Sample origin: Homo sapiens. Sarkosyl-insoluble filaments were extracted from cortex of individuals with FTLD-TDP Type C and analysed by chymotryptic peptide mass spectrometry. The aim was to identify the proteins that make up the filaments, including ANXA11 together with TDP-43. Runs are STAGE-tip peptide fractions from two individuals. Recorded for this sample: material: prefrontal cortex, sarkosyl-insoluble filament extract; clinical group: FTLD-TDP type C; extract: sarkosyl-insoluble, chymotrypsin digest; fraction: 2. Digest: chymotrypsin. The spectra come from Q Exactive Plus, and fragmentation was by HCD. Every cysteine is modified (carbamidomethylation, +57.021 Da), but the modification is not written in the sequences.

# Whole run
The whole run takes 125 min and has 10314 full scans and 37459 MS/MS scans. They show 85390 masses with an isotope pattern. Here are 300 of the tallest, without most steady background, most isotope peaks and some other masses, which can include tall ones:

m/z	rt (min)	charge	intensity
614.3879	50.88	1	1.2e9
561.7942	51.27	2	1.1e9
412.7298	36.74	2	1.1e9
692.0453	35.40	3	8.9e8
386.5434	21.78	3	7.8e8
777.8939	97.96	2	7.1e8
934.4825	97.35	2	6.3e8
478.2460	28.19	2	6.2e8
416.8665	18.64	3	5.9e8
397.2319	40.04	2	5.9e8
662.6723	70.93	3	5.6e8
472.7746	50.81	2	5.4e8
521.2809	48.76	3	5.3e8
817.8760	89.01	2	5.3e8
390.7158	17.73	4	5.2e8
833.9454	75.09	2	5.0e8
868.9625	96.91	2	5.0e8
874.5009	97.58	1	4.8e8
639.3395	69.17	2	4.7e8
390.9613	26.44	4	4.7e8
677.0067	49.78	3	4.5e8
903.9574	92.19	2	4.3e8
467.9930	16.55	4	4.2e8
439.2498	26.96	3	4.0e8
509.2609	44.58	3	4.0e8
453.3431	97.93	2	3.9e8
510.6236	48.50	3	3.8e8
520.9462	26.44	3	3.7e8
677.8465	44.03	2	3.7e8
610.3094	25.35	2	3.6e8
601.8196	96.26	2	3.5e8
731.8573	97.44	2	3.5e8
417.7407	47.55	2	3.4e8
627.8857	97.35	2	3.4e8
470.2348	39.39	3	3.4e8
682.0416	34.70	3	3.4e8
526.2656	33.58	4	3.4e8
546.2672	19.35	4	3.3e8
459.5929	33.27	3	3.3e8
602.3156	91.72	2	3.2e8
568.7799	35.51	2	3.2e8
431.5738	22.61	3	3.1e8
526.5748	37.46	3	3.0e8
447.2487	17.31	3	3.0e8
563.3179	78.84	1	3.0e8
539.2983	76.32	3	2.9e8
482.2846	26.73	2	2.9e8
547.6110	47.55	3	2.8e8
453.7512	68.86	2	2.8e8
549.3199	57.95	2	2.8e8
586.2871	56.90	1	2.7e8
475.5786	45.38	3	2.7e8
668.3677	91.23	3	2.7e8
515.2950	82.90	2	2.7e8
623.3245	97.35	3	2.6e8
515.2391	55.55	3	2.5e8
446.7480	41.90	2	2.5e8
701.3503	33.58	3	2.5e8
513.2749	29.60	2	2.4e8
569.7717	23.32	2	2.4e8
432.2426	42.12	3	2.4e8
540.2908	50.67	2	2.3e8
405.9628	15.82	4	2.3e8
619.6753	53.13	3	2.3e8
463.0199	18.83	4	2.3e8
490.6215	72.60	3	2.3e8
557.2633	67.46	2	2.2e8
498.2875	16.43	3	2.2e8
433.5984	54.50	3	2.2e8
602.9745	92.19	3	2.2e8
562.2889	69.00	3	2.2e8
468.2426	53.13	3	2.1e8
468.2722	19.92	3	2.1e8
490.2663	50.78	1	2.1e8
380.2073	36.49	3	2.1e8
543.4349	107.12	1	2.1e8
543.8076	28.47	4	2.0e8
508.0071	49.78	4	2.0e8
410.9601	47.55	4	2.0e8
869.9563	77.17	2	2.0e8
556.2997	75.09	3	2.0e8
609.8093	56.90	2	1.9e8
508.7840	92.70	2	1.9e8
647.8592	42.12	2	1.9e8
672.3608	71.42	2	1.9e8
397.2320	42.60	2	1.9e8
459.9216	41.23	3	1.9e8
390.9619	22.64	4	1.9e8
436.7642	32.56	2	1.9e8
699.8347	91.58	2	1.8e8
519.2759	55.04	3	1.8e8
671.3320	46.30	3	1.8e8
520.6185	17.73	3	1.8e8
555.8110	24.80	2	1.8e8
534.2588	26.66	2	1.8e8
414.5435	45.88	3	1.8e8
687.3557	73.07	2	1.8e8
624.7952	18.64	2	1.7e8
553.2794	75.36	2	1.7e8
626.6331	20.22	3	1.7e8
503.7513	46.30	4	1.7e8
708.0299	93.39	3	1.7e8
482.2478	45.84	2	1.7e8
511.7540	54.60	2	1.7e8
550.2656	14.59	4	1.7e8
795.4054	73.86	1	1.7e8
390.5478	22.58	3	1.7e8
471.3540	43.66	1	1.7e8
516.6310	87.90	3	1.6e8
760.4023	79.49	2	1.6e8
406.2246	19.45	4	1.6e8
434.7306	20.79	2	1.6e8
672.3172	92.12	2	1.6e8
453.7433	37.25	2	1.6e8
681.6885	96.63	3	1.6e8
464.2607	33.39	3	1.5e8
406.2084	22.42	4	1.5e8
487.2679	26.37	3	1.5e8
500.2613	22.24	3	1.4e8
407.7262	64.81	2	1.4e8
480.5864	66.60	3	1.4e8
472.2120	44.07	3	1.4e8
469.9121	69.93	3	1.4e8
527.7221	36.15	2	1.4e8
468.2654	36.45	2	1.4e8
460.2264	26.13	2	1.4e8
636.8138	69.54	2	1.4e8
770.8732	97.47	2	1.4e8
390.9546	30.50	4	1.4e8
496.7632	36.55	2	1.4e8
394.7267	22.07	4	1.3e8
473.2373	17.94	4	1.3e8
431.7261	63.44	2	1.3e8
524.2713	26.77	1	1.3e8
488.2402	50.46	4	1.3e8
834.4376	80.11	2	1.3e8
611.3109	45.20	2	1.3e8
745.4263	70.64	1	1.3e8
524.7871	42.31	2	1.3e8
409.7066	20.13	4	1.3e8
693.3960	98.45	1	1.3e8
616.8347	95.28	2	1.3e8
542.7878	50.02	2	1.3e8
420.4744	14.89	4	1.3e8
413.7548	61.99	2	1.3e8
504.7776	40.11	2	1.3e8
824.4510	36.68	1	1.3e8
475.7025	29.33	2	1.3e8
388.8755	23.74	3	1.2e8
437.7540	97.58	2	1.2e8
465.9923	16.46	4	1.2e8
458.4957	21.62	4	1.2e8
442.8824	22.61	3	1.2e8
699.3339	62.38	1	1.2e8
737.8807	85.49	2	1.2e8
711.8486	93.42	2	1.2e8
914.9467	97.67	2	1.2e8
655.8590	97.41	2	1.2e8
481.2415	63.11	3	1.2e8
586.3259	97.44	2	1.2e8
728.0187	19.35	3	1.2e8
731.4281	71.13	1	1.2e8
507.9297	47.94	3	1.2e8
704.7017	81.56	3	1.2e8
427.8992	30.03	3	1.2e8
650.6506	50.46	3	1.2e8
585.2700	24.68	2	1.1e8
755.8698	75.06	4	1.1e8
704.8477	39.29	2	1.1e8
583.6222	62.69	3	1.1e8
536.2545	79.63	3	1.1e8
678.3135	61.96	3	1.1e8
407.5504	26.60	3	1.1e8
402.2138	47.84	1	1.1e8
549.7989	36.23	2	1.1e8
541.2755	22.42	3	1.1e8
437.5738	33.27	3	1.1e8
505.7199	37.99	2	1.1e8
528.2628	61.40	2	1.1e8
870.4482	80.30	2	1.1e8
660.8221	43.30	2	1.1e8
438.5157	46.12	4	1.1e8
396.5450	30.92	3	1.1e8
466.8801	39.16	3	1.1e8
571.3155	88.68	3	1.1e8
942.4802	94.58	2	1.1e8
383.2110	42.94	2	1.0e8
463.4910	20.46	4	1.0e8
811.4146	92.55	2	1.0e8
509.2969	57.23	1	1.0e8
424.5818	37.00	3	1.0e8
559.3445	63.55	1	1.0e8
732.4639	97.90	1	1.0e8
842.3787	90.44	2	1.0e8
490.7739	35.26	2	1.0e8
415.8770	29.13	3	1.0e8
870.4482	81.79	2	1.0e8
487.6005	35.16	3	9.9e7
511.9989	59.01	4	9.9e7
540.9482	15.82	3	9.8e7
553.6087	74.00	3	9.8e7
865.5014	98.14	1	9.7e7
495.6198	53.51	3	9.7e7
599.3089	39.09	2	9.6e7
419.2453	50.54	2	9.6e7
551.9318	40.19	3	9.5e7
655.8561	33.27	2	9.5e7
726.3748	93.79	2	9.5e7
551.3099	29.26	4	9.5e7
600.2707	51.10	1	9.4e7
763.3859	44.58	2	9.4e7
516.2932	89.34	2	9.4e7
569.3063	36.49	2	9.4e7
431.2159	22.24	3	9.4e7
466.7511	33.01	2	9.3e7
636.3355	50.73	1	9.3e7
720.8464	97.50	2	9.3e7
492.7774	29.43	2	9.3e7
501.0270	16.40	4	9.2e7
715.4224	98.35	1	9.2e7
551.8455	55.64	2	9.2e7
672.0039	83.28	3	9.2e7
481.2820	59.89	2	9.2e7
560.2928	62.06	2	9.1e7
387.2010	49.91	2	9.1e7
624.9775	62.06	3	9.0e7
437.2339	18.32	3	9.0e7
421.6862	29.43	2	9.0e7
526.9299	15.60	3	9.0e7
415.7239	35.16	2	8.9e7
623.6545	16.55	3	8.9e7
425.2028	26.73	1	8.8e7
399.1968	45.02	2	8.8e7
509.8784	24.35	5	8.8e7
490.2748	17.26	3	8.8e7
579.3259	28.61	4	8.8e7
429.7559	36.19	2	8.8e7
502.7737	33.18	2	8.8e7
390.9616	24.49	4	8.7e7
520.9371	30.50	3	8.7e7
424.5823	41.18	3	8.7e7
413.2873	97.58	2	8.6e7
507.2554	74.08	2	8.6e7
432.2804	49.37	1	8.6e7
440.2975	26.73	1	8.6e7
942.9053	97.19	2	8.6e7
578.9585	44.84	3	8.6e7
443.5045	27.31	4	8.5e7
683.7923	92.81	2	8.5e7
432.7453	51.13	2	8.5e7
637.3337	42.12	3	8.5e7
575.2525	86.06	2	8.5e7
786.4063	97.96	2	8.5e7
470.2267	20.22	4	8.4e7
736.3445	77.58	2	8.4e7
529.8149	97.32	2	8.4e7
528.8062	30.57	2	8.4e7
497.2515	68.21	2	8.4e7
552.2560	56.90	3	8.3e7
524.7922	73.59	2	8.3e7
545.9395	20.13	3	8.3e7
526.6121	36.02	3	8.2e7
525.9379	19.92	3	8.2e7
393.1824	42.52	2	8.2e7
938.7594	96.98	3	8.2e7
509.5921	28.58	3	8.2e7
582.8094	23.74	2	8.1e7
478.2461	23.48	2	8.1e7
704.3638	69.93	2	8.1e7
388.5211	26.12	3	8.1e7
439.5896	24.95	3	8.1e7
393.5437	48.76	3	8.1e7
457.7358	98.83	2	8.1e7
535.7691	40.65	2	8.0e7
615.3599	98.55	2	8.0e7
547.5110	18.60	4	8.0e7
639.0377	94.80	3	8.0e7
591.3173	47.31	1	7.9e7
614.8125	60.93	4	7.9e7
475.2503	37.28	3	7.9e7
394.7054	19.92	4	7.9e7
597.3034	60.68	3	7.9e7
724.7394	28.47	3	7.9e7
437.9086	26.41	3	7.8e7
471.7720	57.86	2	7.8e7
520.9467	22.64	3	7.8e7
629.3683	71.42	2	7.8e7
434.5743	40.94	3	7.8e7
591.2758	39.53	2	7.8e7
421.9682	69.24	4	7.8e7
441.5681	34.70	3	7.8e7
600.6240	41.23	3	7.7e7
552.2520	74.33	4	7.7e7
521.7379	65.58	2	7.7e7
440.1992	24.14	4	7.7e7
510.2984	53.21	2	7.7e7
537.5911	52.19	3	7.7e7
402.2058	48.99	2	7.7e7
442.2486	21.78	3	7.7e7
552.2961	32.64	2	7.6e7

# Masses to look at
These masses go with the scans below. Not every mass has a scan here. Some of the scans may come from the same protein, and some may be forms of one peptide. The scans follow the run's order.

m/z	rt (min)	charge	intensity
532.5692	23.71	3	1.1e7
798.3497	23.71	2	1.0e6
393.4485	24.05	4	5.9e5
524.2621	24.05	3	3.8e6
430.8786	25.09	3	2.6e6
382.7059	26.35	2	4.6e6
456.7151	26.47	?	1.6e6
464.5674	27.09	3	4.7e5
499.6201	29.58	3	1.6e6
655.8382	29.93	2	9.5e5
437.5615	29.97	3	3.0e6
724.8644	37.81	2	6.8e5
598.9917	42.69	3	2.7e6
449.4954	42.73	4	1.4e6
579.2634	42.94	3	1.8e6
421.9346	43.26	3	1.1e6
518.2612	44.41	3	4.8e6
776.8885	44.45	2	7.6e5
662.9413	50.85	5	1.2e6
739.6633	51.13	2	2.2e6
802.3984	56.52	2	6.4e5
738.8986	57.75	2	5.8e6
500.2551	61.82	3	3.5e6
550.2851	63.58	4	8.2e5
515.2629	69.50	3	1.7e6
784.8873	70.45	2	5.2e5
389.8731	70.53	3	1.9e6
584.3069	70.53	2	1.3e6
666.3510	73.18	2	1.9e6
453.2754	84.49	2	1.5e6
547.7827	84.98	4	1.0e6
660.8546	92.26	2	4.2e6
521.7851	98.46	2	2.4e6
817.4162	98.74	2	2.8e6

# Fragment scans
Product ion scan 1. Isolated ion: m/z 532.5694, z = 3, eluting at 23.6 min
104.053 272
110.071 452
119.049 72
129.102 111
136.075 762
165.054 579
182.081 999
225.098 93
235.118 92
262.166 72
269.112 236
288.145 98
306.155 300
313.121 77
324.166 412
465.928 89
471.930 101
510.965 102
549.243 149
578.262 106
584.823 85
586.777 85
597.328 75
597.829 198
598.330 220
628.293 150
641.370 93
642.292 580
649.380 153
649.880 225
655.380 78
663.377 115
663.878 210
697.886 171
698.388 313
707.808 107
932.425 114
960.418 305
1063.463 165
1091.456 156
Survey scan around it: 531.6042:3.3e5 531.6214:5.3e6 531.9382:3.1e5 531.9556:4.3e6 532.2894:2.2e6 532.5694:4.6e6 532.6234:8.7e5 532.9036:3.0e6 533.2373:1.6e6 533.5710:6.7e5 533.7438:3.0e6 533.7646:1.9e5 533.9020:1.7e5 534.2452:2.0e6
Proposed sequence: VSHPSTTCREQMY
Estimated probability: 90%
Protein: DNA-dependent protein kinase catalytic subunit (PRKDC, P78527)
Fragment matches:
- y1, 182.081
- immonium Y, 136.075
- b11^2, 642.292
- immonium H, 110.071
- b3, 324.166
- b3-H2O, 306.155
- immonium M, 104.053
- b12^2, 707.808
- b10^2, 578.262
- int(SH), 225.098
- int(HP), 235.118
- y2, 313.121

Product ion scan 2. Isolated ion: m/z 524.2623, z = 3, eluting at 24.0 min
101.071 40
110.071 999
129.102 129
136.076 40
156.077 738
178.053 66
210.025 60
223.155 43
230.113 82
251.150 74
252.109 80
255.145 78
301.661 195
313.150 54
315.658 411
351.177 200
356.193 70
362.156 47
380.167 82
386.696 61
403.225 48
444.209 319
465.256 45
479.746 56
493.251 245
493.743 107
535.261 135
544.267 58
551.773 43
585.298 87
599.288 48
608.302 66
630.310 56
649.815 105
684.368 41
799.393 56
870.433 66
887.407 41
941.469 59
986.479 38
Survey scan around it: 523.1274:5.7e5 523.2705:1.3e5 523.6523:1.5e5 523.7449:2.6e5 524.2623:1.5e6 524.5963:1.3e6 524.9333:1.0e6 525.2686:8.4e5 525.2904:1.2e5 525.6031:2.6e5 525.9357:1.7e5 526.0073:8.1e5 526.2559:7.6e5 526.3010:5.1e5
Proposed sequence: HNQIHAADVTQTVH
Estimated probability: 99%
Protein: Dual specificity calcium/calmodulin-dependent 3',5'-cyclic nucleotide phosphodiesterase 1B (PDE1B, Q01064)
Fragment matches:
- immonium H, 110.071
- y1, 156.077
- b5^2, 315.658
- b8^2, 444.209
- b4, 493.251
- b6^2, 351.177
- b10-H2O^2, 535.261
- b9^2, 493.743
- b12-H2O^2, 649.815
- y5, 585.298
- int(TQ), 230.113
- b3, 380.167
- b2, 252.109
- y2, 255.145
- int(IH), 251.150
- y3, 356.193
- y8, 870.433
- b11^2, 608.302
- b7^2, 386.696
- y9, 941.469
- b10^2, 544.267
- y7, 799.393
- b5, 630.310
- b11-H2O^2, 599.288
- b3-H2O, 362.156
- a4, 465.256
- int(IH-CO), 223.155
- y6, 684.368
- b8, 887.407
- immonium Q, 101.071
- b9, 986.479

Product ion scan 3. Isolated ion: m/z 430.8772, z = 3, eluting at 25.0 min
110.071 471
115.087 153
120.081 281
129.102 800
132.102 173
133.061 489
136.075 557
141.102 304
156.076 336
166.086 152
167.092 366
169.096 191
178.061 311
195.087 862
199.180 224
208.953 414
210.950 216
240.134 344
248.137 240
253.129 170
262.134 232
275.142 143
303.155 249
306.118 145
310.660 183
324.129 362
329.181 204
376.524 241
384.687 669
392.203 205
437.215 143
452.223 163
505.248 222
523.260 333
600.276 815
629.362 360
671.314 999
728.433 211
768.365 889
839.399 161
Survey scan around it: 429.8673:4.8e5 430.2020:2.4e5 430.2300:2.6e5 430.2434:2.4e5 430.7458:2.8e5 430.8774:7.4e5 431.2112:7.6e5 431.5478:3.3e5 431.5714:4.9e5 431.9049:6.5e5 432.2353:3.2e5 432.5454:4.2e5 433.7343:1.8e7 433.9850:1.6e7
Proposed sequence: GHEKAPAFRDY
Estimated probability: 99%
Protein: DNA-dependent protein kinase catalytic subunit (PRKDC, P78527)
Fragment matches:
- y5, 671.314
- y6, 768.365
- b2, 195.087
- y4, 600.276
- y6^2, 384.687
- immonium Y, 136.075
- immonium H, 110.071
- a2, 167.092
- b3, 324.129
- int(APA), 240.134
- b5, 523.260
- int(AP-CO), 141.102
- immonium F, 120.081
- b5^2, 262.134
- b5-H2O, 505.248
- int(EKA), 329.181
- int(AP), 169.096
- b6^2, 310.660
- b5-H2O^2, 253.129
- b4, 452.223
- y7, 839.399
- b3-H2O, 306.118

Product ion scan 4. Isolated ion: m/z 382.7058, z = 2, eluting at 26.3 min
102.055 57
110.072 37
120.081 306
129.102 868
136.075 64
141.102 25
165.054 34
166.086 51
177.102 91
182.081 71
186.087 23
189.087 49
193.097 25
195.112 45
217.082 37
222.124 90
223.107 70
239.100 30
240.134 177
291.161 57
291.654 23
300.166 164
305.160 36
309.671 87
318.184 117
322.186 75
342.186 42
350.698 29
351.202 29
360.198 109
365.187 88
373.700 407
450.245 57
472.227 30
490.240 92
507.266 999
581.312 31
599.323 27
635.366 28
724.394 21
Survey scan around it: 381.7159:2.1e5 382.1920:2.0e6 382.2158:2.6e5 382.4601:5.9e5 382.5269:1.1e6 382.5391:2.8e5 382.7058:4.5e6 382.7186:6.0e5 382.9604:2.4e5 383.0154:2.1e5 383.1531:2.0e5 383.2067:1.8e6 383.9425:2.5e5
Proposed sequence: KEGARGF
Estimated probability: 60%
Alternative assignments: something unlisted - 40%
Fragment matches:
- y5, 507.266
- p-H2O^2, 373.700
- immonium F, 120.081
- b2-H2O, 240.134
- b6^2, 300.166
- y5-NH3, 490.240
- y2, 223.107
- y4, 450.245
- immonium E, 102.055
- b6-H2O^2, 291.161
- y1, 166.086
- int(GARG), 342.186
- b6-H2O, 581.312
- b6, 599.323
- b6-NH3^2, 291.654

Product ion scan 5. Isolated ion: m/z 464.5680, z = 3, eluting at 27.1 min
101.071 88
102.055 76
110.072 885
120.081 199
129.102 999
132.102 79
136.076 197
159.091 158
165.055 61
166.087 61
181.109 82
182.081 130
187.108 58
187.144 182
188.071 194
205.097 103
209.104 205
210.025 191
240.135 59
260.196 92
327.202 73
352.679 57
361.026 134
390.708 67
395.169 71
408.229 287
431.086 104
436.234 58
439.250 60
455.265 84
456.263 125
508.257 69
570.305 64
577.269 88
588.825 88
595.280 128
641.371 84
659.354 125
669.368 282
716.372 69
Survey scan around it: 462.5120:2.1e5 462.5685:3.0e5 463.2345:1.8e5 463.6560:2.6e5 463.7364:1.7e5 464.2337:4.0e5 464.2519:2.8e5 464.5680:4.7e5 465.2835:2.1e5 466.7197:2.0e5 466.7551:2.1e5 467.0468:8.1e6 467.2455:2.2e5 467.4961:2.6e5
Proposed sequence: HAADISHPTKQW via the M+1 peak
Estimated probability: 99%
Protein: Dual specificity calcium/calmodulin-dependent 3',5'-cyclic nucleotide phosphodiesterase 1B (PDE1B, Q01064)
Fragment matches:
- immonium H, 110.072
- b2, 209.104
- immonium W, 159.091
- b6, 595.280
- y5, 659.354
- y1, 205.097
- immonium Q, 101.071
- b6-H2O, 577.269
- int(PTKQ), 455.265
- a2, 181.109
- int(PTK), 327.202
- b4, 395.169
- b5, 508.257

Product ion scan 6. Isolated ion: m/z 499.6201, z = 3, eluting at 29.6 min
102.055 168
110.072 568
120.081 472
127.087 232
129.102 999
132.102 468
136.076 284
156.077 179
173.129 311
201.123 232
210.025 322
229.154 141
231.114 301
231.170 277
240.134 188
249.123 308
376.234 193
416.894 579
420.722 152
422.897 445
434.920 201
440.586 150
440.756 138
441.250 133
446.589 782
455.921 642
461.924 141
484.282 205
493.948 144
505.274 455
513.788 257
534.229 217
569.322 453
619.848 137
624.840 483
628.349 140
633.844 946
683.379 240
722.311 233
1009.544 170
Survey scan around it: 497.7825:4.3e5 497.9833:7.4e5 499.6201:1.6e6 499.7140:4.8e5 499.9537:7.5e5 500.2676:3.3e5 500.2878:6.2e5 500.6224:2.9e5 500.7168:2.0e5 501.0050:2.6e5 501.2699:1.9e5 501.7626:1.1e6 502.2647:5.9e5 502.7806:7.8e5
Proposed sequence: GPKRGPSVTEKEVL
Estimated probability: 90%
Protein: E3 ubiquitin-protein ligase UBR1 (UBR1, Q8IWV7)
Fragment matches:
- b12^2, 633.844
- b12-H2O^2, 624.840
- y1, 132.102
- b10^2, 505.274
- b11^2, 569.322
- y2, 231.170
- b13^2, 683.379
- a2, 127.087
- b10, 1009.544
- immonium E, 102.055
- p-NH3^3, 493.948
- b9^2, 440.756

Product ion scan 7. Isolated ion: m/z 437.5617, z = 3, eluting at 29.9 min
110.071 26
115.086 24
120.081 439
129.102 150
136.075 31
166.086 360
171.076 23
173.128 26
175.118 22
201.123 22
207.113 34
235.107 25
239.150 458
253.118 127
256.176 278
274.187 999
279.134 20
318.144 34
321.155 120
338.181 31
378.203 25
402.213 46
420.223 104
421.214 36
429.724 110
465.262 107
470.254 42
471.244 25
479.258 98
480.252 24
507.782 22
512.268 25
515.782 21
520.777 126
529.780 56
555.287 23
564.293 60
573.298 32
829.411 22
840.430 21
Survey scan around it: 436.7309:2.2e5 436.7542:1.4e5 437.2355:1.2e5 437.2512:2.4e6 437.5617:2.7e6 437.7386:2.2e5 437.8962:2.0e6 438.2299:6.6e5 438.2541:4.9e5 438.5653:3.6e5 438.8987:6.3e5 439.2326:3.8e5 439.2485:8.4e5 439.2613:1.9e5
Proposed sequence: KGANRTETVTSF
Estimated probability: 90%
Protein: DNA-dependent protein kinase catalytic subunit (PRKDC, P78527)
Fragment matches:
- b3-H2O, 239.150
- b3-H2O^2, 120.081
- y1, 166.086
- y2, 253.118
- b10-H2O^2, 520.777
- b8^2, 429.724
- b9^2, 479.258
- b11-H2O^2, 564.293
- b10^2, 529.780
- b9-H2O^2, 470.254
- b8-NH3^2, 421.214
- b11^2, 573.298
- int(TV-CO), 173.128
- y2-H2O, 235.107
- int(TV), 201.123
- b8-H2O, 840.430

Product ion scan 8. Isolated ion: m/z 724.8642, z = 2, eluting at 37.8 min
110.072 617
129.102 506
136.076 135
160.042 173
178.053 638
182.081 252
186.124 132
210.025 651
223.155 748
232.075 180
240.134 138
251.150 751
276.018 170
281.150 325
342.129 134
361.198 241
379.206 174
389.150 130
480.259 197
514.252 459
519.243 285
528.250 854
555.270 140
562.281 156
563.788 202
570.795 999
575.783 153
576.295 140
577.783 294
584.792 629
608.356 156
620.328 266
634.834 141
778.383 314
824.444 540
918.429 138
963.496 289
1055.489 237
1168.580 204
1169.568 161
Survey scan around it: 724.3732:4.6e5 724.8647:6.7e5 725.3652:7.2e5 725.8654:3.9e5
Proposed sequence: HIQTKSECAIVY
Estimated probability: 99%
Protein: Dual specificity calcium/calmodulin-dependent 3',5'-cyclic nucleotide phosphodiesterase 1B (PDE1B, Q01064)
Fragment matches:
- b9^2, 528.250
- b2, 251.150
- a2, 223.155
- b10^2, 584.792
- immonium H, 110.072
- y2, 281.150
- b9-H2O^2, 519.243
- y1, 182.081
- b3-H2O, 361.198
- b9, 1055.489
- b10, 1168.580
- b4, 480.259
- int(CA), 232.075
- b3, 379.206
- b5, 608.356
- b10-H2O^2, 575.783
- immonium Y, 136.076

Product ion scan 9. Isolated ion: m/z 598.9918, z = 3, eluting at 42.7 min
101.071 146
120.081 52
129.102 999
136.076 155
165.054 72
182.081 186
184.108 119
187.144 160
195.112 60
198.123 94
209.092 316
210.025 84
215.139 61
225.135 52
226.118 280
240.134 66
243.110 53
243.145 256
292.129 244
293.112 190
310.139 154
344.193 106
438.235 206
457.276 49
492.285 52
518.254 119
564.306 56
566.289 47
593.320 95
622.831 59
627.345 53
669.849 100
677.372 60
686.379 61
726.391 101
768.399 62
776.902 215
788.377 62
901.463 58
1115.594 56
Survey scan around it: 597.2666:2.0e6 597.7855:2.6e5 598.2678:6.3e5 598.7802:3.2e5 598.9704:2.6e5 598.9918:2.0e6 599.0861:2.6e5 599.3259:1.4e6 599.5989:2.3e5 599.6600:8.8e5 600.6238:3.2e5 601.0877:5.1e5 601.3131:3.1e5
Proposed sequence: NKTISTKDQDLIKQY
Estimated probability: 99%
Protein: E3 ubiquitin-protein ligase UBR1 (UBR1, Q8IWV7)
Fragment matches:
- b2-NH3, 226.118
- b2, 243.145
- y2-H2O, 292.129
- y3, 438.235
- y2-NH3, 293.112
- y1, 182.081
- int(TI-CO), 187.144
- immonium Y, 136.076
- y2, 310.139
- immonium Q, 101.071
- b3, 344.193
- y12^2, 726.391
- y11^2, 669.849
- p-NH3^3, 593.320
- y13-NH3^2, 768.399
- int(TI), 215.139
- b11^2, 622.831
- b6-H2O, 627.345
- b2-H2O, 225.135
- b4, 457.276
- b10^2, 566.289

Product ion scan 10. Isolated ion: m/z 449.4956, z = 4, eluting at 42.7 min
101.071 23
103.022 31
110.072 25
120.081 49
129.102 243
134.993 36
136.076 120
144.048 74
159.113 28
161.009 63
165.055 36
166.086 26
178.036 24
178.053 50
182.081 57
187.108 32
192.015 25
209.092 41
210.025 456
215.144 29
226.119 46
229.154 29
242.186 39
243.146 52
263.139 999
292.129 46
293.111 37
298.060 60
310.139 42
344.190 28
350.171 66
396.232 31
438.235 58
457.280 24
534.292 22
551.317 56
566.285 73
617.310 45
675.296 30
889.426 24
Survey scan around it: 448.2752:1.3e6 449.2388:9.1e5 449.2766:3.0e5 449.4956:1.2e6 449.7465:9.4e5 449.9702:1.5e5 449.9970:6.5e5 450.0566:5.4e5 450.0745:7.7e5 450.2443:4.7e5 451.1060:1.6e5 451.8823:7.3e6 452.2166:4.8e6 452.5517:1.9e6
Same neutral mass as scan 9, at another charge and at about the same time. The peaks in common include scan 9's b2, b3, b4, b10^2, y1, y2 and y3.
Proposed sequence: NKTISTKDQDLIKQY
Estimated probability: 99%
Protein: E3 ubiquitin-protein ligase UBR1 (UBR1, Q8IWV7)
Fragment matches:
- immonium Y, 136.076
- b10^2, 566.285
- y3, 438.235
- y1, 182.081
- y4, 551.317
- b2, 243.146
- y2-H2O, 292.129
- b2-NH3, 226.119
- y2, 310.139
- y2-NH3, 293.111
- b3, 344.190
- b4, 457.280
- immonium Q, 101.071
- y4-NH3, 534.292

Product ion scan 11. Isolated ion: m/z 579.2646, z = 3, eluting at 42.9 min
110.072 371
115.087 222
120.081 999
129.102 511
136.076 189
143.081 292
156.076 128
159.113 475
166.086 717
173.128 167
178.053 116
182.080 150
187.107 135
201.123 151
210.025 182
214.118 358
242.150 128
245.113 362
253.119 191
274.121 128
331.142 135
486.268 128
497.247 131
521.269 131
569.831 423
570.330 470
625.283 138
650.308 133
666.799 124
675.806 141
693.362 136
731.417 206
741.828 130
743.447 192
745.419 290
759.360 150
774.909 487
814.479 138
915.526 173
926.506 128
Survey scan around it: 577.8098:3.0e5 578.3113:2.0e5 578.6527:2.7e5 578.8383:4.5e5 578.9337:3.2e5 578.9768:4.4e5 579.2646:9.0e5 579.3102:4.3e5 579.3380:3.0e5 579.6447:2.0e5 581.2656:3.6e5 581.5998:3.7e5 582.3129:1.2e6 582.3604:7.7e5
Proposed sequence: AAAIHDYEHTGTTNSF via the M+1 peak
Estimated probability: 80%
Alternative assignments: something unlisted - 20%
Protein: Dual specificity calcium/calmodulin-dependent 3',5'-cyclic nucleotide phosphodiesterase 1B (PDE1B, Q01064), if the peptide is right
Fragment matches:
- immonium F, 120.081
- y1, 166.086
- immonium H, 110.072
- b3, 214.118
- b2, 143.081
- a2, 115.087
- y2, 253.119
- immonium Y, 136.076
- b13-H2O^2, 675.806
- b12-H2O^2, 625.283
- b14^2, 741.828

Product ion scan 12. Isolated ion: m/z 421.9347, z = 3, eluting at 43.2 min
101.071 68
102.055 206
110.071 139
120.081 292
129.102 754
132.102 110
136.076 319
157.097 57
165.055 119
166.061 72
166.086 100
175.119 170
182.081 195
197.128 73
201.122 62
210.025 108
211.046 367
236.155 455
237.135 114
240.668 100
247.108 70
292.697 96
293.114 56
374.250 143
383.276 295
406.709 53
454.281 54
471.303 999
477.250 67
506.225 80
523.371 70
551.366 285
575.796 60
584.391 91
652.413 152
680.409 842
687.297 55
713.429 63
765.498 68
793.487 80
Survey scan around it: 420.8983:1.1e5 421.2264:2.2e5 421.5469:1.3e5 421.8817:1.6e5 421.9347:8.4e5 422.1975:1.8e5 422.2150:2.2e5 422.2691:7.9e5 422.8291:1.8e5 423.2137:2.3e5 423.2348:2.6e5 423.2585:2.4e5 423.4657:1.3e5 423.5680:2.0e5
Proposed sequence: RLLPAELPAKR
Estimated probability: 99%
Protein: DNA-dependent protein kinase catalytic subunit (PRKDC, P78527)
Fragment matches:
- y4, 471.303
- b6, 680.409
- y4^2, 236.155
- b3, 383.276
- b5, 551.366
- immonium E, 102.055
- y1, 175.119
- a6, 652.413
- y3, 374.250
- b4^2, 240.668
- y5^2, 292.697
- y5, 584.391
- b7, 793.487
- a5, 523.371
- a7, 765.498
- y6, 713.429
- y4-NH3, 454.281

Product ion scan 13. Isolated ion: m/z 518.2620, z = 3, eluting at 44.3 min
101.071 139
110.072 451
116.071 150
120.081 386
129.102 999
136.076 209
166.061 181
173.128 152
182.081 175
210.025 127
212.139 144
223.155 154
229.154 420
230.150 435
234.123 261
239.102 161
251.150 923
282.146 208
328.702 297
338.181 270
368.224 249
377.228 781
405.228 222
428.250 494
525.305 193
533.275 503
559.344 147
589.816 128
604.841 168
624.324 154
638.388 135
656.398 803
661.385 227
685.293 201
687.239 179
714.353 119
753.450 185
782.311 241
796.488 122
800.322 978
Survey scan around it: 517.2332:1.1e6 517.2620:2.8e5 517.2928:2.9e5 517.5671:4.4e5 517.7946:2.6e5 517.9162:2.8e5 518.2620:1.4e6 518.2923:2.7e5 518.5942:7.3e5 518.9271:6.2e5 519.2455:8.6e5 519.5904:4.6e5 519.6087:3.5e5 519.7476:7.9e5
Proposed sequence: LHSMTDDPPTTKPL
Estimated probability: 99%
Protein: NADH dehydrogenase [ubiquinone] 1 alpha subcomplex subunit 12 (NDUFA12, Q9UI09)
Fragment matches:
- b7, 800.322
- b2, 251.150
- y6, 656.398
- y7^2, 377.228
- int(PTTK), 428.250
- immonium H, 110.072
- int(TK), 230.150
- y2, 229.154
- y6^2, 328.702
- b3, 338.181
- y7-H2O^2, 368.224
- b7-H2O, 782.311
- b6, 685.293
- int(PPTTK), 525.305
- y7, 753.450
- a2, 223.155
- y5, 559.344
- int(TK-H2O), 212.139
- y6-H2O, 638.388

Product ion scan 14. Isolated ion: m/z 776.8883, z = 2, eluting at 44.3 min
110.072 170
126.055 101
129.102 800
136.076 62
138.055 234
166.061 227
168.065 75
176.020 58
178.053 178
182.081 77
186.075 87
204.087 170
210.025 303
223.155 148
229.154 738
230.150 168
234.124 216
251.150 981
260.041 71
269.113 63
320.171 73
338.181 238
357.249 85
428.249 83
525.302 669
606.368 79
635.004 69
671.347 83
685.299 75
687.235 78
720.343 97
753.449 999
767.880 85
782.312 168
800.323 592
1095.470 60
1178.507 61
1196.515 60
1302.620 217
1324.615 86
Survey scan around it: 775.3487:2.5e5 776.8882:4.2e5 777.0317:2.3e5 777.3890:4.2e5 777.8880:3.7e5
The same neutral mass as scan 13, at another charge and at about the same time. Recurring here: that scan's b2, b3, b6, b7, y2 and y7.
Proposed sequence: LHSMTDDPPTTKPL
Estimated probability: 99%
Protein: NADH dehydrogenase [ubiquinone] 1 alpha subcomplex subunit 12 (NDUFA12, Q9UI09)
Fragment matches:
- y7, 753.449
- b2, 251.150
- y2, 229.154
- int(PPTTK), 525.302
- b7, 800.323
- b3, 338.181
- y12, 1302.620
- immonium H, 110.072
- int(TK), 230.150
- b7-H2O, 782.312
- a2, 223.155
- y13^2, 720.343
- b12, 1324.615
- y3, 357.249
- p-H2O^2, 767.880
- int(PTTK), 428.249
- b6, 685.299
- b3-H2O, 320.171
- b11-H2O, 1178.507
- b11, 1196.515
- b10, 1095.470

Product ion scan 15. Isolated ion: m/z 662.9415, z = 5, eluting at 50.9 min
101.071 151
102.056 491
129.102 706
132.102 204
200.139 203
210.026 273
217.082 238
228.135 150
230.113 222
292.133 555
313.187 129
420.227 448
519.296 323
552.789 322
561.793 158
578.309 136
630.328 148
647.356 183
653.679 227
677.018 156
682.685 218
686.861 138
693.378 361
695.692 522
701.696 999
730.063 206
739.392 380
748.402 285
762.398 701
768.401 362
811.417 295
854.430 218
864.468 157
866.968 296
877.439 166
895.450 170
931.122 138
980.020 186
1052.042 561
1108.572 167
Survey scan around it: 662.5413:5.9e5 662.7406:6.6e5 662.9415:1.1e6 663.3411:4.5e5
Proposed sequence: VAVARGSKDHNIRAQEPESGLSEETQVKCL via the M+2 peak
Estimated probability: 90%
Protein: DNA-dependent protein kinase catalytic subunit (PRKDC, P78527)
Fragment matches:
- b20^3, 701.696
- b20^2, 1052.042
- y2, 292.133
- immonium E, 102.056
- y3, 420.227
- b21^3, 739.392
- b22^3, 768.401
- y4, 519.296
- b16^2, 866.968
- b23^3, 811.417
- y6, 748.402
- int(ES), 217.082
- b18^3, 653.679
- int(TQ), 230.113
- b19^3, 682.685
- b24^3, 854.430
- y1, 132.102
- int(NI-CO), 200.139
- b18^2, 980.020
- y5, 647.356
- b21^2, 1108.572
- y7, 877.439
- immonium Q, 101.071
- int(NI), 228.135
- y5-NH3, 630.328
- b16^3, 578.309

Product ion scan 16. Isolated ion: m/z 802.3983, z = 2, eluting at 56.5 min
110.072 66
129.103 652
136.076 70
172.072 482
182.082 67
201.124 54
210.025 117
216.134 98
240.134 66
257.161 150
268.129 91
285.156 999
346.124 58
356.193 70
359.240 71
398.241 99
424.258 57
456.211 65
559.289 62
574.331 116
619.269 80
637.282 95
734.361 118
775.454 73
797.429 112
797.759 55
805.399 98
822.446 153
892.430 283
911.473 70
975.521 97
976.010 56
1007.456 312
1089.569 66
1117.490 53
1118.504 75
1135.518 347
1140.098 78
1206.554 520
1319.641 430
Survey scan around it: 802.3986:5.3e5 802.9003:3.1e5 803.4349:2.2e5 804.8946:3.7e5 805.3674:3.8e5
Proposed sequence: NGILAQDSACSQRAL
Estimated probability: 99%
Protein: DNA-dependent protein kinase catalytic subunit (PRKDC, P78527)
Fragment matches:
- b3, 285.156
- y11, 1206.554
- b2, 172.072
- y12, 1319.641
- y10, 1135.518
- y9, 1007.456
- y8, 892.430
- a3, 257.161
- y6, 734.361
- y5, 574.331
- b4, 398.241
- y7, 805.399
- b3-NH3, 268.129
- y3, 359.240
- b11, 1117.490

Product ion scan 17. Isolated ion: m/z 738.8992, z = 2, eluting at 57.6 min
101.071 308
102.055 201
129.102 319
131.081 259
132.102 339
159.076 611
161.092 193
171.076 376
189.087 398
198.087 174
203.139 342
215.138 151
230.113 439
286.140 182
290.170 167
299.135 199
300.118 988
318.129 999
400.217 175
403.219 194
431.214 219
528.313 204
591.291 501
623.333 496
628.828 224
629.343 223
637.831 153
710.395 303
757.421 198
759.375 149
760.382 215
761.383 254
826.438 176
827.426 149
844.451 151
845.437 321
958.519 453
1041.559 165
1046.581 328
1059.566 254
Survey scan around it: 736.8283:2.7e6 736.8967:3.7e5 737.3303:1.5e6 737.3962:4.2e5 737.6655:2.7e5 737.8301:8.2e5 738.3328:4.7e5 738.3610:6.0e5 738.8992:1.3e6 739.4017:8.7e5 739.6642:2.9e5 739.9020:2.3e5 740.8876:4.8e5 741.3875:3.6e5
Proposed sequence: TSEIGTKQITQSAL
Estimated probability: 99%
Protein: DNA-dependent protein kinase catalytic subunit (PRKDC, P78527)
Fragment matches:
- b3, 318.129
- b3-H2O, 300.118
- int(GT), 159.076
- b9, 958.519
- int(TQ), 230.113
- b2, 189.087
- b2-H2O, 171.076
- y2, 203.139
- y1, 132.102
- y10, 1046.581
- b8, 845.437
- immonium Q, 101.071
- int(GT-CO), 131.081
- b10, 1059.566
- b12-H2O^2, 628.828
- b4, 431.214
- immonium E, 102.055
- a4, 403.219
- a2, 161.092
- y4-H2O, 400.217
- y3, 290.170
- b10-H2O, 1041.559
- b12^2, 637.831
- int(IT), 215.138
- b8-H2O, 827.426

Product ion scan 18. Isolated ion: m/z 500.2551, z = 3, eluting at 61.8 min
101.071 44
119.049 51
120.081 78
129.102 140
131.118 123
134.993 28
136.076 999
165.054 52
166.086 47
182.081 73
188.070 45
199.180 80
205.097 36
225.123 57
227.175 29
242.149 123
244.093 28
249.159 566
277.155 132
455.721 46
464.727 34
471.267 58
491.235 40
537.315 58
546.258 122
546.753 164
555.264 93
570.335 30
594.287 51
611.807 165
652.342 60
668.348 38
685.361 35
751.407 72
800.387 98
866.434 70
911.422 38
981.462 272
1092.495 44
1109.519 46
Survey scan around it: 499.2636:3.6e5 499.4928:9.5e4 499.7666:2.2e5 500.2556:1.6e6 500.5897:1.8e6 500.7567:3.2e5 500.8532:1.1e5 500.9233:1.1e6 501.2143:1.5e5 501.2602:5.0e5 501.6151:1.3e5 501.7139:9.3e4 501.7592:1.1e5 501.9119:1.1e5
Proposed sequence: YLLQDDVDRAKY
Estimated probability: 99%
Protein: DNA-dependent protein kinase catalytic subunit (PRKDC, P78527)
Fragment matches:
- immonium Y, 136.076
- a2, 249.159
- y8, 981.462
- y10^2, 611.807
- y9-NH3^2, 546.753
- b2, 277.155
- int(LQ), 242.149
- y9-H2O^2, 546.258
- y9^2, 555.264
- int(LL-CO), 199.180
- y1, 182.081
- y6, 751.407
- y7, 866.434
- y5, 652.342
- y4, 537.315
- int(DRAK), 471.267
- y9, 1109.519
- immonium Q, 101.071
- y9-NH3, 1092.495
- y8^2, 491.235
- y11^2, 668.348
- int(LL), 227.175
- int(QD), 244.093

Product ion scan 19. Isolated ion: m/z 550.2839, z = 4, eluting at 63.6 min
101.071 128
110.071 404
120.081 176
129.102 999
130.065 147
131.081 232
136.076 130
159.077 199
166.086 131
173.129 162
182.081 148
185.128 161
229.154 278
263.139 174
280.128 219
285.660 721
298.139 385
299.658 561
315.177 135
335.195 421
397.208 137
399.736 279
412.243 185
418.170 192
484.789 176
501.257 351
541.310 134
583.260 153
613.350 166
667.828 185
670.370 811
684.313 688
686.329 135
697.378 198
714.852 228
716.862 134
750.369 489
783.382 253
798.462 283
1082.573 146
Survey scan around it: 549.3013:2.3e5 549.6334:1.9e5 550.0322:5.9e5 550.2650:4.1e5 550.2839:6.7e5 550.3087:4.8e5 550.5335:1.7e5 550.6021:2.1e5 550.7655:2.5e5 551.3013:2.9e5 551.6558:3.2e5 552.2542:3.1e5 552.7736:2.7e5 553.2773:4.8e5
Proposed sequence: SARWPVAGQIRATQQQHDF via the M+2 peak
Estimated probability: 99%
Protein: DNA-dependent protein kinase catalytic subunit (PRKDC, P78527)
Fragment matches:
- b5^2, 299.658
- y13^2, 750.369
- immonium H, 110.071
- b4, 501.257
- a2, 131.081
- y12^2, 714.852
- b2, 159.077
- b6, 697.378
- y3, 418.170
- immonium F, 120.081
- b3, 315.177
- y1, 166.086
- immonium Q, 101.071

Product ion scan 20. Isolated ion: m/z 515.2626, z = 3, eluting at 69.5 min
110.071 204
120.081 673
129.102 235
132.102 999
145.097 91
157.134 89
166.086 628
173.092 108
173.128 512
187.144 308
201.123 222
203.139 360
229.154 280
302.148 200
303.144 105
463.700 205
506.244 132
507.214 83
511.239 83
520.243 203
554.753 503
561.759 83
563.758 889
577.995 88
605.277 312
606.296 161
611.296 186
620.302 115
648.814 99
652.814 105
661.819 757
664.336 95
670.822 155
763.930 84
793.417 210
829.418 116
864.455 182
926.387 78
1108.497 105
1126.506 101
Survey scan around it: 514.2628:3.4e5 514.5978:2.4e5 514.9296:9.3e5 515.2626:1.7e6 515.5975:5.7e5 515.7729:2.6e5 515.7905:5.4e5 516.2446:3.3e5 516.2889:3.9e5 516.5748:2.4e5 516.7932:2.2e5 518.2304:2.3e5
Proposed sequence: ISDDHDRSISITAL via the M+1 peak
Estimated probability: 99%
Protein: E3 ubiquitin-protein ligase UBR1 (UBR1, Q8IWV7)
Fragment matches:
- y1, 132.102
- b10^2, 563.758
- b12-H2O^2, 661.819
- a2, 173.128
- b10-H2O^2, 554.753
- y2, 203.139
- b2, 201.123
- b8^2, 463.700
- immonium H, 110.071
- b9^2, 520.243
- b11-H2O^2, 611.296
- b12^2, 670.822
- b11^2, 620.302
- int(TA), 173.092
- b10-H2O, 1108.497
- b10, 1126.506
- int(TA-CO), 145.097
- b9-H2O^2, 511.239
- b8, 926.387

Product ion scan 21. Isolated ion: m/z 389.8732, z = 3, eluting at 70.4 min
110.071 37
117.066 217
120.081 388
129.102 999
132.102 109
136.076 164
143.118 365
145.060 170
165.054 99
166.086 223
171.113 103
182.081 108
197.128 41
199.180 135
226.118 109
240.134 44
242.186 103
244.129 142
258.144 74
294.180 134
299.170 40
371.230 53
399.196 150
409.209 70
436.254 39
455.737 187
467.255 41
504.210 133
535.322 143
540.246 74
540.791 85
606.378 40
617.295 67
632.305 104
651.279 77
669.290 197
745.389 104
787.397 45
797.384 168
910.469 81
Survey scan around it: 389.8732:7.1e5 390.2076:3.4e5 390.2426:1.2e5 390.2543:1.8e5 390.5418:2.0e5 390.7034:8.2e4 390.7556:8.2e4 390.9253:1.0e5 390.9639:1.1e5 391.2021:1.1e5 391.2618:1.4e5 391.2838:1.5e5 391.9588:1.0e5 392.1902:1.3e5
Proposed sequence: SGILKEMDKF
Estimated probability: 99%
Protein: DNA-dependent protein kinase catalytic subunit (PRKDC, P78527)
Fragment matches:
- immonium F, 120.081
- int(GI-CO), 143.118
- y1, 166.086
- a2, 117.066
- y5, 669.290
- y7^2, 455.737
- b2, 145.060
- y6, 797.384
- y6^2, 399.196
- int(DK), 244.129
- y2, 294.180
- int(KEMD), 504.210
- int(LK), 242.186
- int(GI), 171.113
- y9^2, 540.791
- y7, 910.469
- y5-H2O, 651.279
- y4, 540.246
- b3, 258.144
- y3, 409.209
- b4, 371.230
- b3-H2O, 240.134

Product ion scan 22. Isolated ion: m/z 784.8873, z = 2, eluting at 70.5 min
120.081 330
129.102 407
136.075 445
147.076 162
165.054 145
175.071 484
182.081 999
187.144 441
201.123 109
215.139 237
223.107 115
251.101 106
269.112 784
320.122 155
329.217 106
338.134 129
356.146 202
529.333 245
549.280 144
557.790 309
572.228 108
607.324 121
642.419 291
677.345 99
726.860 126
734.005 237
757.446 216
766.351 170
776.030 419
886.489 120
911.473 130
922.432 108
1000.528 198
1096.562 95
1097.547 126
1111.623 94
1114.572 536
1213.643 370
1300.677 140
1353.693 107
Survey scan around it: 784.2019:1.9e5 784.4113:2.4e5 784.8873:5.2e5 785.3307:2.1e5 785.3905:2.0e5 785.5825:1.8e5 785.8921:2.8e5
Proposed sequence: KTVSLLDENNVSSY
Estimated probability: 90%
Protein: DNA-dependent protein kinase catalytic subunit (PRKDC, P78527)
Fragment matches:
- y1, 182.081
- y2, 269.112
- b10, 1114.572
- int(SS), 175.071
- immonium Y, 136.075
- b11, 1213.643
- b10^2, 557.790
- b6, 642.419
- b5, 529.333
- b7, 757.446
- y3, 356.146
- b9, 1000.528
- int(SS-CO), 147.076
- b10-NH3^2, 549.280
- b12, 1300.677
- y3-H2O, 338.134
- b10-NH3, 1097.547
- b11^2, 607.324
- b8, 886.489
- int(TV), 201.123
- y2-H2O, 251.101
- b3, 329.217
- b10-H2O, 1096.562

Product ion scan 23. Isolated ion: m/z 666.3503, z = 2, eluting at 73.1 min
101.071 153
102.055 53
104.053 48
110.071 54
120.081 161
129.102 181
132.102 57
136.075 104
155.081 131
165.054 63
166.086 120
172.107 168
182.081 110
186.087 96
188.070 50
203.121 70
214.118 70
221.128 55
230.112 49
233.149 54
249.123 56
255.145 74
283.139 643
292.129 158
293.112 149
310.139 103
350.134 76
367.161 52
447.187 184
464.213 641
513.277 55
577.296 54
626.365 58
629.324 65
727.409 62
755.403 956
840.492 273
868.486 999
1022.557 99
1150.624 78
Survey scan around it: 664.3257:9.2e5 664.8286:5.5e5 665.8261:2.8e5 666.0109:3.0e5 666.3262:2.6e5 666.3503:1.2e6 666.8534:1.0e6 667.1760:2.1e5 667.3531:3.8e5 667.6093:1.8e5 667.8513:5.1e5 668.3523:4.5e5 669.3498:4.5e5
Proposed sequence: LRNELEIPGQY
Estimated probability: 99%
Protein: DNA-dependent protein kinase catalytic subunit (PRKDC, P78527)
Fragment matches:
- b7, 868.486
- b6, 755.403
- int(PGQ), 283.139
- y4, 464.213
- a7, 840.492
- y4-NH3, 447.187
- y2-H2O, 292.129
- immonium Q, 101.071
- y2-NH3, 293.112
- int(PG), 155.081
- y1, 182.081
- immonium Y, 136.075
- y2, 310.139
- b9, 1022.557
- int(GQ), 186.087
- b10, 1150.624
- y3-NH3, 350.134
- a6, 727.409
- b5, 626.365
- b4, 513.277
- y5, 577.296
- immonium E, 102.055
- y3, 367.161

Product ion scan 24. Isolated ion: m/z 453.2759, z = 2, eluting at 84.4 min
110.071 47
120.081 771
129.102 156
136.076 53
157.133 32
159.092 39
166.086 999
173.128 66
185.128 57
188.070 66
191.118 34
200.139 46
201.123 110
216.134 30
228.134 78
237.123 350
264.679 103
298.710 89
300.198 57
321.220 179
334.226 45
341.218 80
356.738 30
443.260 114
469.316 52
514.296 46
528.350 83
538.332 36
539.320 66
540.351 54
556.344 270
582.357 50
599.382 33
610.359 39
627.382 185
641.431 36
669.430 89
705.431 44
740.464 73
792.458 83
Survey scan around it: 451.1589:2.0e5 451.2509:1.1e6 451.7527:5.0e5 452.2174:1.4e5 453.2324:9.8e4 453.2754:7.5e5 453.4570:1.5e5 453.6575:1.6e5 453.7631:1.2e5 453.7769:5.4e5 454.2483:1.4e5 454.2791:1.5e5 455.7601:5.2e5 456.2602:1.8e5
Proposed sequence: LSKNILAF
Estimated probability: 99%
Protein: DNA-dependent protein kinase catalytic subunit (PRKDC, P78527)
Fragment matches:
- y1, 166.086
- immonium F, 120.081
- y2, 237.123
- b5, 556.344
- b4, 443.260
- b2, 201.123
- b6, 669.430
- a5, 528.350
- y7, 792.458
- int(NIL), 341.218
- int(NI), 228.134
- b7, 740.464
- a2, 173.128
- b5-NH3, 539.320
- int(LA), 185.128
- int(KNIL), 469.316
- int(NI-CO), 200.139
- y6, 705.431
- b5-H2O, 538.332
- a6, 641.431
- int(LA-CO), 157.133
- int(SK), 216.134

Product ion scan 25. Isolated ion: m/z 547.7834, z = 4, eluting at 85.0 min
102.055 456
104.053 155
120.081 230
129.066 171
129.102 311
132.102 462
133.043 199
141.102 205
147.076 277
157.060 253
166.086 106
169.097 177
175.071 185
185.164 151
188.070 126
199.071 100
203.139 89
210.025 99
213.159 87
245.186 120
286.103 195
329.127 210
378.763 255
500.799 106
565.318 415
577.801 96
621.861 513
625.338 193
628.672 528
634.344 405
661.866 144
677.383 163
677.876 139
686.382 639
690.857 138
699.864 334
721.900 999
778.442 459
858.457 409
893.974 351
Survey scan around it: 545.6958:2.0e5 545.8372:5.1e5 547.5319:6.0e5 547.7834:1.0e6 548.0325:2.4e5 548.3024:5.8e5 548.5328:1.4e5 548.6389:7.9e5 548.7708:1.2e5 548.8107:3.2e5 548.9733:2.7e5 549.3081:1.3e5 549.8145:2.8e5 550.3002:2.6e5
Proposed sequence: SSEPACLAEIEEDKARRIL via the M+1 peak
Estimated probability: 99%
Protein: DNA-dependent protein kinase catalytic subunit (PRKDC, P78527)
Fragment matches:
- y12^2, 721.900
- y11^2, 686.382
- y16^3, 628.672
- y10^2, 621.861
- y1, 132.102
- y13^2, 778.442
- immonium E, 102.055
- y9^2, 565.318
- y14^2, 858.457
- y15^2, 893.974
- a2, 147.076
- y6^2, 378.763
- b2-H2O, 157.060
- int(PAC), 329.127
- int(PA-CO), 141.102
- immonium C(cam), 133.043
- b3-H2O, 286.103
- b2, 175.071
- int(PA), 169.097
- y11-H2O^2, 677.383
- y2, 245.186
- y8^2, 500.799

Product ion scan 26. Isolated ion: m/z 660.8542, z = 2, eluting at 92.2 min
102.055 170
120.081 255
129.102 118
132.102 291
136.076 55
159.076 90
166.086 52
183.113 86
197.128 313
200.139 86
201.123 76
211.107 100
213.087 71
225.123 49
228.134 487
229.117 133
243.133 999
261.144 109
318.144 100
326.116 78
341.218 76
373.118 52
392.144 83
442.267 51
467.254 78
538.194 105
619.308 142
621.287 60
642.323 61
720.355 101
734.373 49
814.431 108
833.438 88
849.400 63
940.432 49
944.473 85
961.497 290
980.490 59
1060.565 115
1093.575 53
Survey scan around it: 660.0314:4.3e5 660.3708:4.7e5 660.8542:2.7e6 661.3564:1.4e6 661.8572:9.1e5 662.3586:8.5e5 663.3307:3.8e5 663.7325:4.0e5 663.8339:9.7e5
Proposed sequence: INLTKDEFVEL
Estimated probability: 99%
Protein: Dual specificity calcium/calmodulin-dependent 3',5'-cyclic nucleotide phosphodiesterase 1B (PDE1B, Q01064)
Fragment matches:
- y2-H2O, 243.133
- b2, 228.134
- y1, 132.102
- b8, 961.497
- immonium F, 120.081
- immonium E, 102.055
- int(VE), 229.117
- b9, 1060.565
- y2, 261.144
- b7, 814.431
- b2-NH3, 211.107
- a2, 200.139
- b8-NH3, 944.473
- int(DEF), 392.144
- int(VE-CO), 201.123
- b3, 341.218
- y8, 980.490
- y9, 1093.575
- b4, 442.267

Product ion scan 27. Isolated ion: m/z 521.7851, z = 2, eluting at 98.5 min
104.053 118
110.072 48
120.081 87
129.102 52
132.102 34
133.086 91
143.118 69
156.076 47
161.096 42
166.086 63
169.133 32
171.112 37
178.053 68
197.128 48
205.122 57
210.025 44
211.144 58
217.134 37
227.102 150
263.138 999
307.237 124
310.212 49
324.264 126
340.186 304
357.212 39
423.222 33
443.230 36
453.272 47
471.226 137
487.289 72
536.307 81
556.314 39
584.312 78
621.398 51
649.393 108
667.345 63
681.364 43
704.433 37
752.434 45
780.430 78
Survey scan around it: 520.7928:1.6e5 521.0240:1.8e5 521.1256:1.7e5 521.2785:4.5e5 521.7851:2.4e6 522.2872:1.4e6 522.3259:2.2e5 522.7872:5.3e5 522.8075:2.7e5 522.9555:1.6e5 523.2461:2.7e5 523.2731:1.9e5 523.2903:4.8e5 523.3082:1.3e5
Proposed sequence: LPVPELMPF
Estimated probability: 99%
Protein: DNA-dependent protein kinase catalytic subunit (PRKDC, P78527)
Fragment matches:
- y2, 263.138
- int(PEL), 340.186
- int(PE), 227.102
- int(PELM), 471.226
- immonium M, 104.053
- b6, 649.393
- immonium F, 120.081
- b5, 536.307
- b7, 780.430
- y1, 166.086
- int(PVPELM), 667.345
- b2, 211.144
- a6, 621.398
- b3, 310.212
- int(PV), 197.128
- a7, 752.434
- int(PVPE), 423.222
- int(PV-CO), 169.133

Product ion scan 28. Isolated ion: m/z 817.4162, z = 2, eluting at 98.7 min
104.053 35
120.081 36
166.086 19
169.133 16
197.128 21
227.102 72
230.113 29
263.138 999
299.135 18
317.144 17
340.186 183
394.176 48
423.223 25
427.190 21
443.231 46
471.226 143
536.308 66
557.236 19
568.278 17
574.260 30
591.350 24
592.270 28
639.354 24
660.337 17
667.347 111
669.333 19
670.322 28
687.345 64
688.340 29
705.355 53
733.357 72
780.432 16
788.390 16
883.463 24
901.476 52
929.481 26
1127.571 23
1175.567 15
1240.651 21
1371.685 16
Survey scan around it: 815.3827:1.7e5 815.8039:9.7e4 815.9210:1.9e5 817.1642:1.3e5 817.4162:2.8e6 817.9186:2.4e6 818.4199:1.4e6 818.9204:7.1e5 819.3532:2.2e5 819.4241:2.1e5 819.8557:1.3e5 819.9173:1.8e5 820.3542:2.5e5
Against scan 27, this peptide measures about 591.26 Da heavier. The peaks in common include scan 27's y1 and y2. Moved by the same mass: scan 27's b3 to 901.476 (b9 here), b5 to 1127.571 (b11 here), b6 to 1240.651 (b12 here), b7 to 1371.685 (b13 here).
Proposed sequence: GSATQFLPVPELMPF
Estimated probability: 99%
Protein: DNA-dependent protein kinase catalytic subunit (PRKDC, P78527)
Fragment matches:
- y2, 263.138
- int(PEL), 340.186
- int(PELM), 471.226
- int(PVPELM), 667.347
- int(PE), 227.102
- y6, 733.357
- int(PVPEL), 536.308
- b7-H2O, 687.345
- b7, 705.355
- b9, 901.476
- y3, 394.176
- immonium F, 120.081
- immonium M, 104.053
- b6-H2O, 574.260
- int(TQ), 230.113
- b6, 592.270
- y8, 929.481
- int(PVPE), 423.223
- b9-H2O, 883.463
- b11, 1127.571
- b5-H2O, 427.190
- int(PV), 197.128
- b12, 1240.651
- y1, 166.086
- b4-H2O, 299.135
- int(PELMP), 568.278
- b4, 317.144
- b13, 1371.685
- int(PV-CO), 169.133

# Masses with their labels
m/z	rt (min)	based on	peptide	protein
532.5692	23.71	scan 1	VSHPSTTCREQMY	PRKDC
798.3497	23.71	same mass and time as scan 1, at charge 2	VSHPSTTCREQMY	PRKDC
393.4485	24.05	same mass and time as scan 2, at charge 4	HNQIHAADVTQTVH	PDE1B
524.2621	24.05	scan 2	HNQIHAADVTQTVH	PDE1B
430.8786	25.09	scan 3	GHEKAPAFRDY	PRKDC
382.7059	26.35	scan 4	KEGARGF (uncertain)	-
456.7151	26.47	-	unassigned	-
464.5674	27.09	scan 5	HAADISHPTKQW via the M+1 peak	PDE1B
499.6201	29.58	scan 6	GPKRGPSVTEKEVL	UBR1
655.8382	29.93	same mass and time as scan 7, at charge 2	KGANRTETVTSF	PRKDC
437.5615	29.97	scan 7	KGANRTETVTSF	PRKDC
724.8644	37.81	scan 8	HIQTKSECAIVY	PDE1B
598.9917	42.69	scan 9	NKTISTKDQDLIKQY	UBR1
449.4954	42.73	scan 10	NKTISTKDQDLIKQY	UBR1
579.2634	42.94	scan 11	AAAIHDYEHTGTTNSF via the M+1 peak (uncertain)	PDE1B, if the peptide is right
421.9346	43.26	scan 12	RLLPAELPAKR	PRKDC
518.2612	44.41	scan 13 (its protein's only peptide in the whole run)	LHSMTDDPPTTKPL	NDUFA12 (rests on one peptide)
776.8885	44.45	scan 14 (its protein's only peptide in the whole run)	LHSMTDDPPTTKPL	NDUFA12 (rests on one peptide)
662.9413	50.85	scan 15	VAVARGSKDHNIRAQEPESGLSEETQVKCL via the M+2 peak	PRKDC
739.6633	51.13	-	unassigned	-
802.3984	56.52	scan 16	NGILAQDSACSQRAL	PRKDC
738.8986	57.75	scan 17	TSEIGTKQITQSAL	PRKDC
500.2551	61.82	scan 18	YLLQDDVDRAKY	PRKDC
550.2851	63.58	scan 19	SARWPVAGQIRATQQQHDF via the M+2 peak	PRKDC
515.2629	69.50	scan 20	ISDDHDRSISITAL via the M+1 peak	UBR1
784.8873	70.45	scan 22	KTVSLLDENNVSSY	PRKDC
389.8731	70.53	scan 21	SGILKEMDKF	PRKDC
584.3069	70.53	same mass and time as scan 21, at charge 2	SGILKEMDKF	PRKDC
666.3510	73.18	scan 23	LRNELEIPGQY	PRKDC
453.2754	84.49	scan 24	LSKNILAF	PRKDC
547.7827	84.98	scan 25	SSEPACLAEIEEDKARRIL via the M+1 peak	PRKDC
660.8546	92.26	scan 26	INLTKDEFVEL	PDE1B
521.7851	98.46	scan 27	LPVPELMPF	PRKDC
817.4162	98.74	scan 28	GSATQFLPVPELMPF	PRKDC

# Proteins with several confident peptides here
- Scans 1, 3, 7, 12, 15, 16, 17, 18, 19, 21, 22, 23, 24, 25, 27 and 28: 16 peptides of DNA-dependent protein kinase catalytic subunit (PRKDC, P78527). These scans cover residues 2462-2474, 2626-2644, 2814-2823, 2899-2909, 2944-2957, 3090-3101, 3302-3323, 3342-3360, 3695-3705, 3772-3786, 3860-3871, 3947-3961 and 4067-4107 of its 4128 residues.
- Scans 2, 5, 8 and 26: 4 peptides of Dual specificity calcium/calmodulin-dependent 3',5'-cyclic nucleotide phosphodiesterase 1B (PDE1B, Q01064). These scans cover residues 223-236, 275-286, 313-323 and 367-378 of its 536 residues. Scan 11 may belong here too.
- Scans 6, 9, 10 and 20: 3 peptides of E3 ubiquitin-protein ligase UBR1 (UBR1, Q8IWV7). These scans cover residues 404-417, 722-736 and 1083-1096 of its 1749 residues.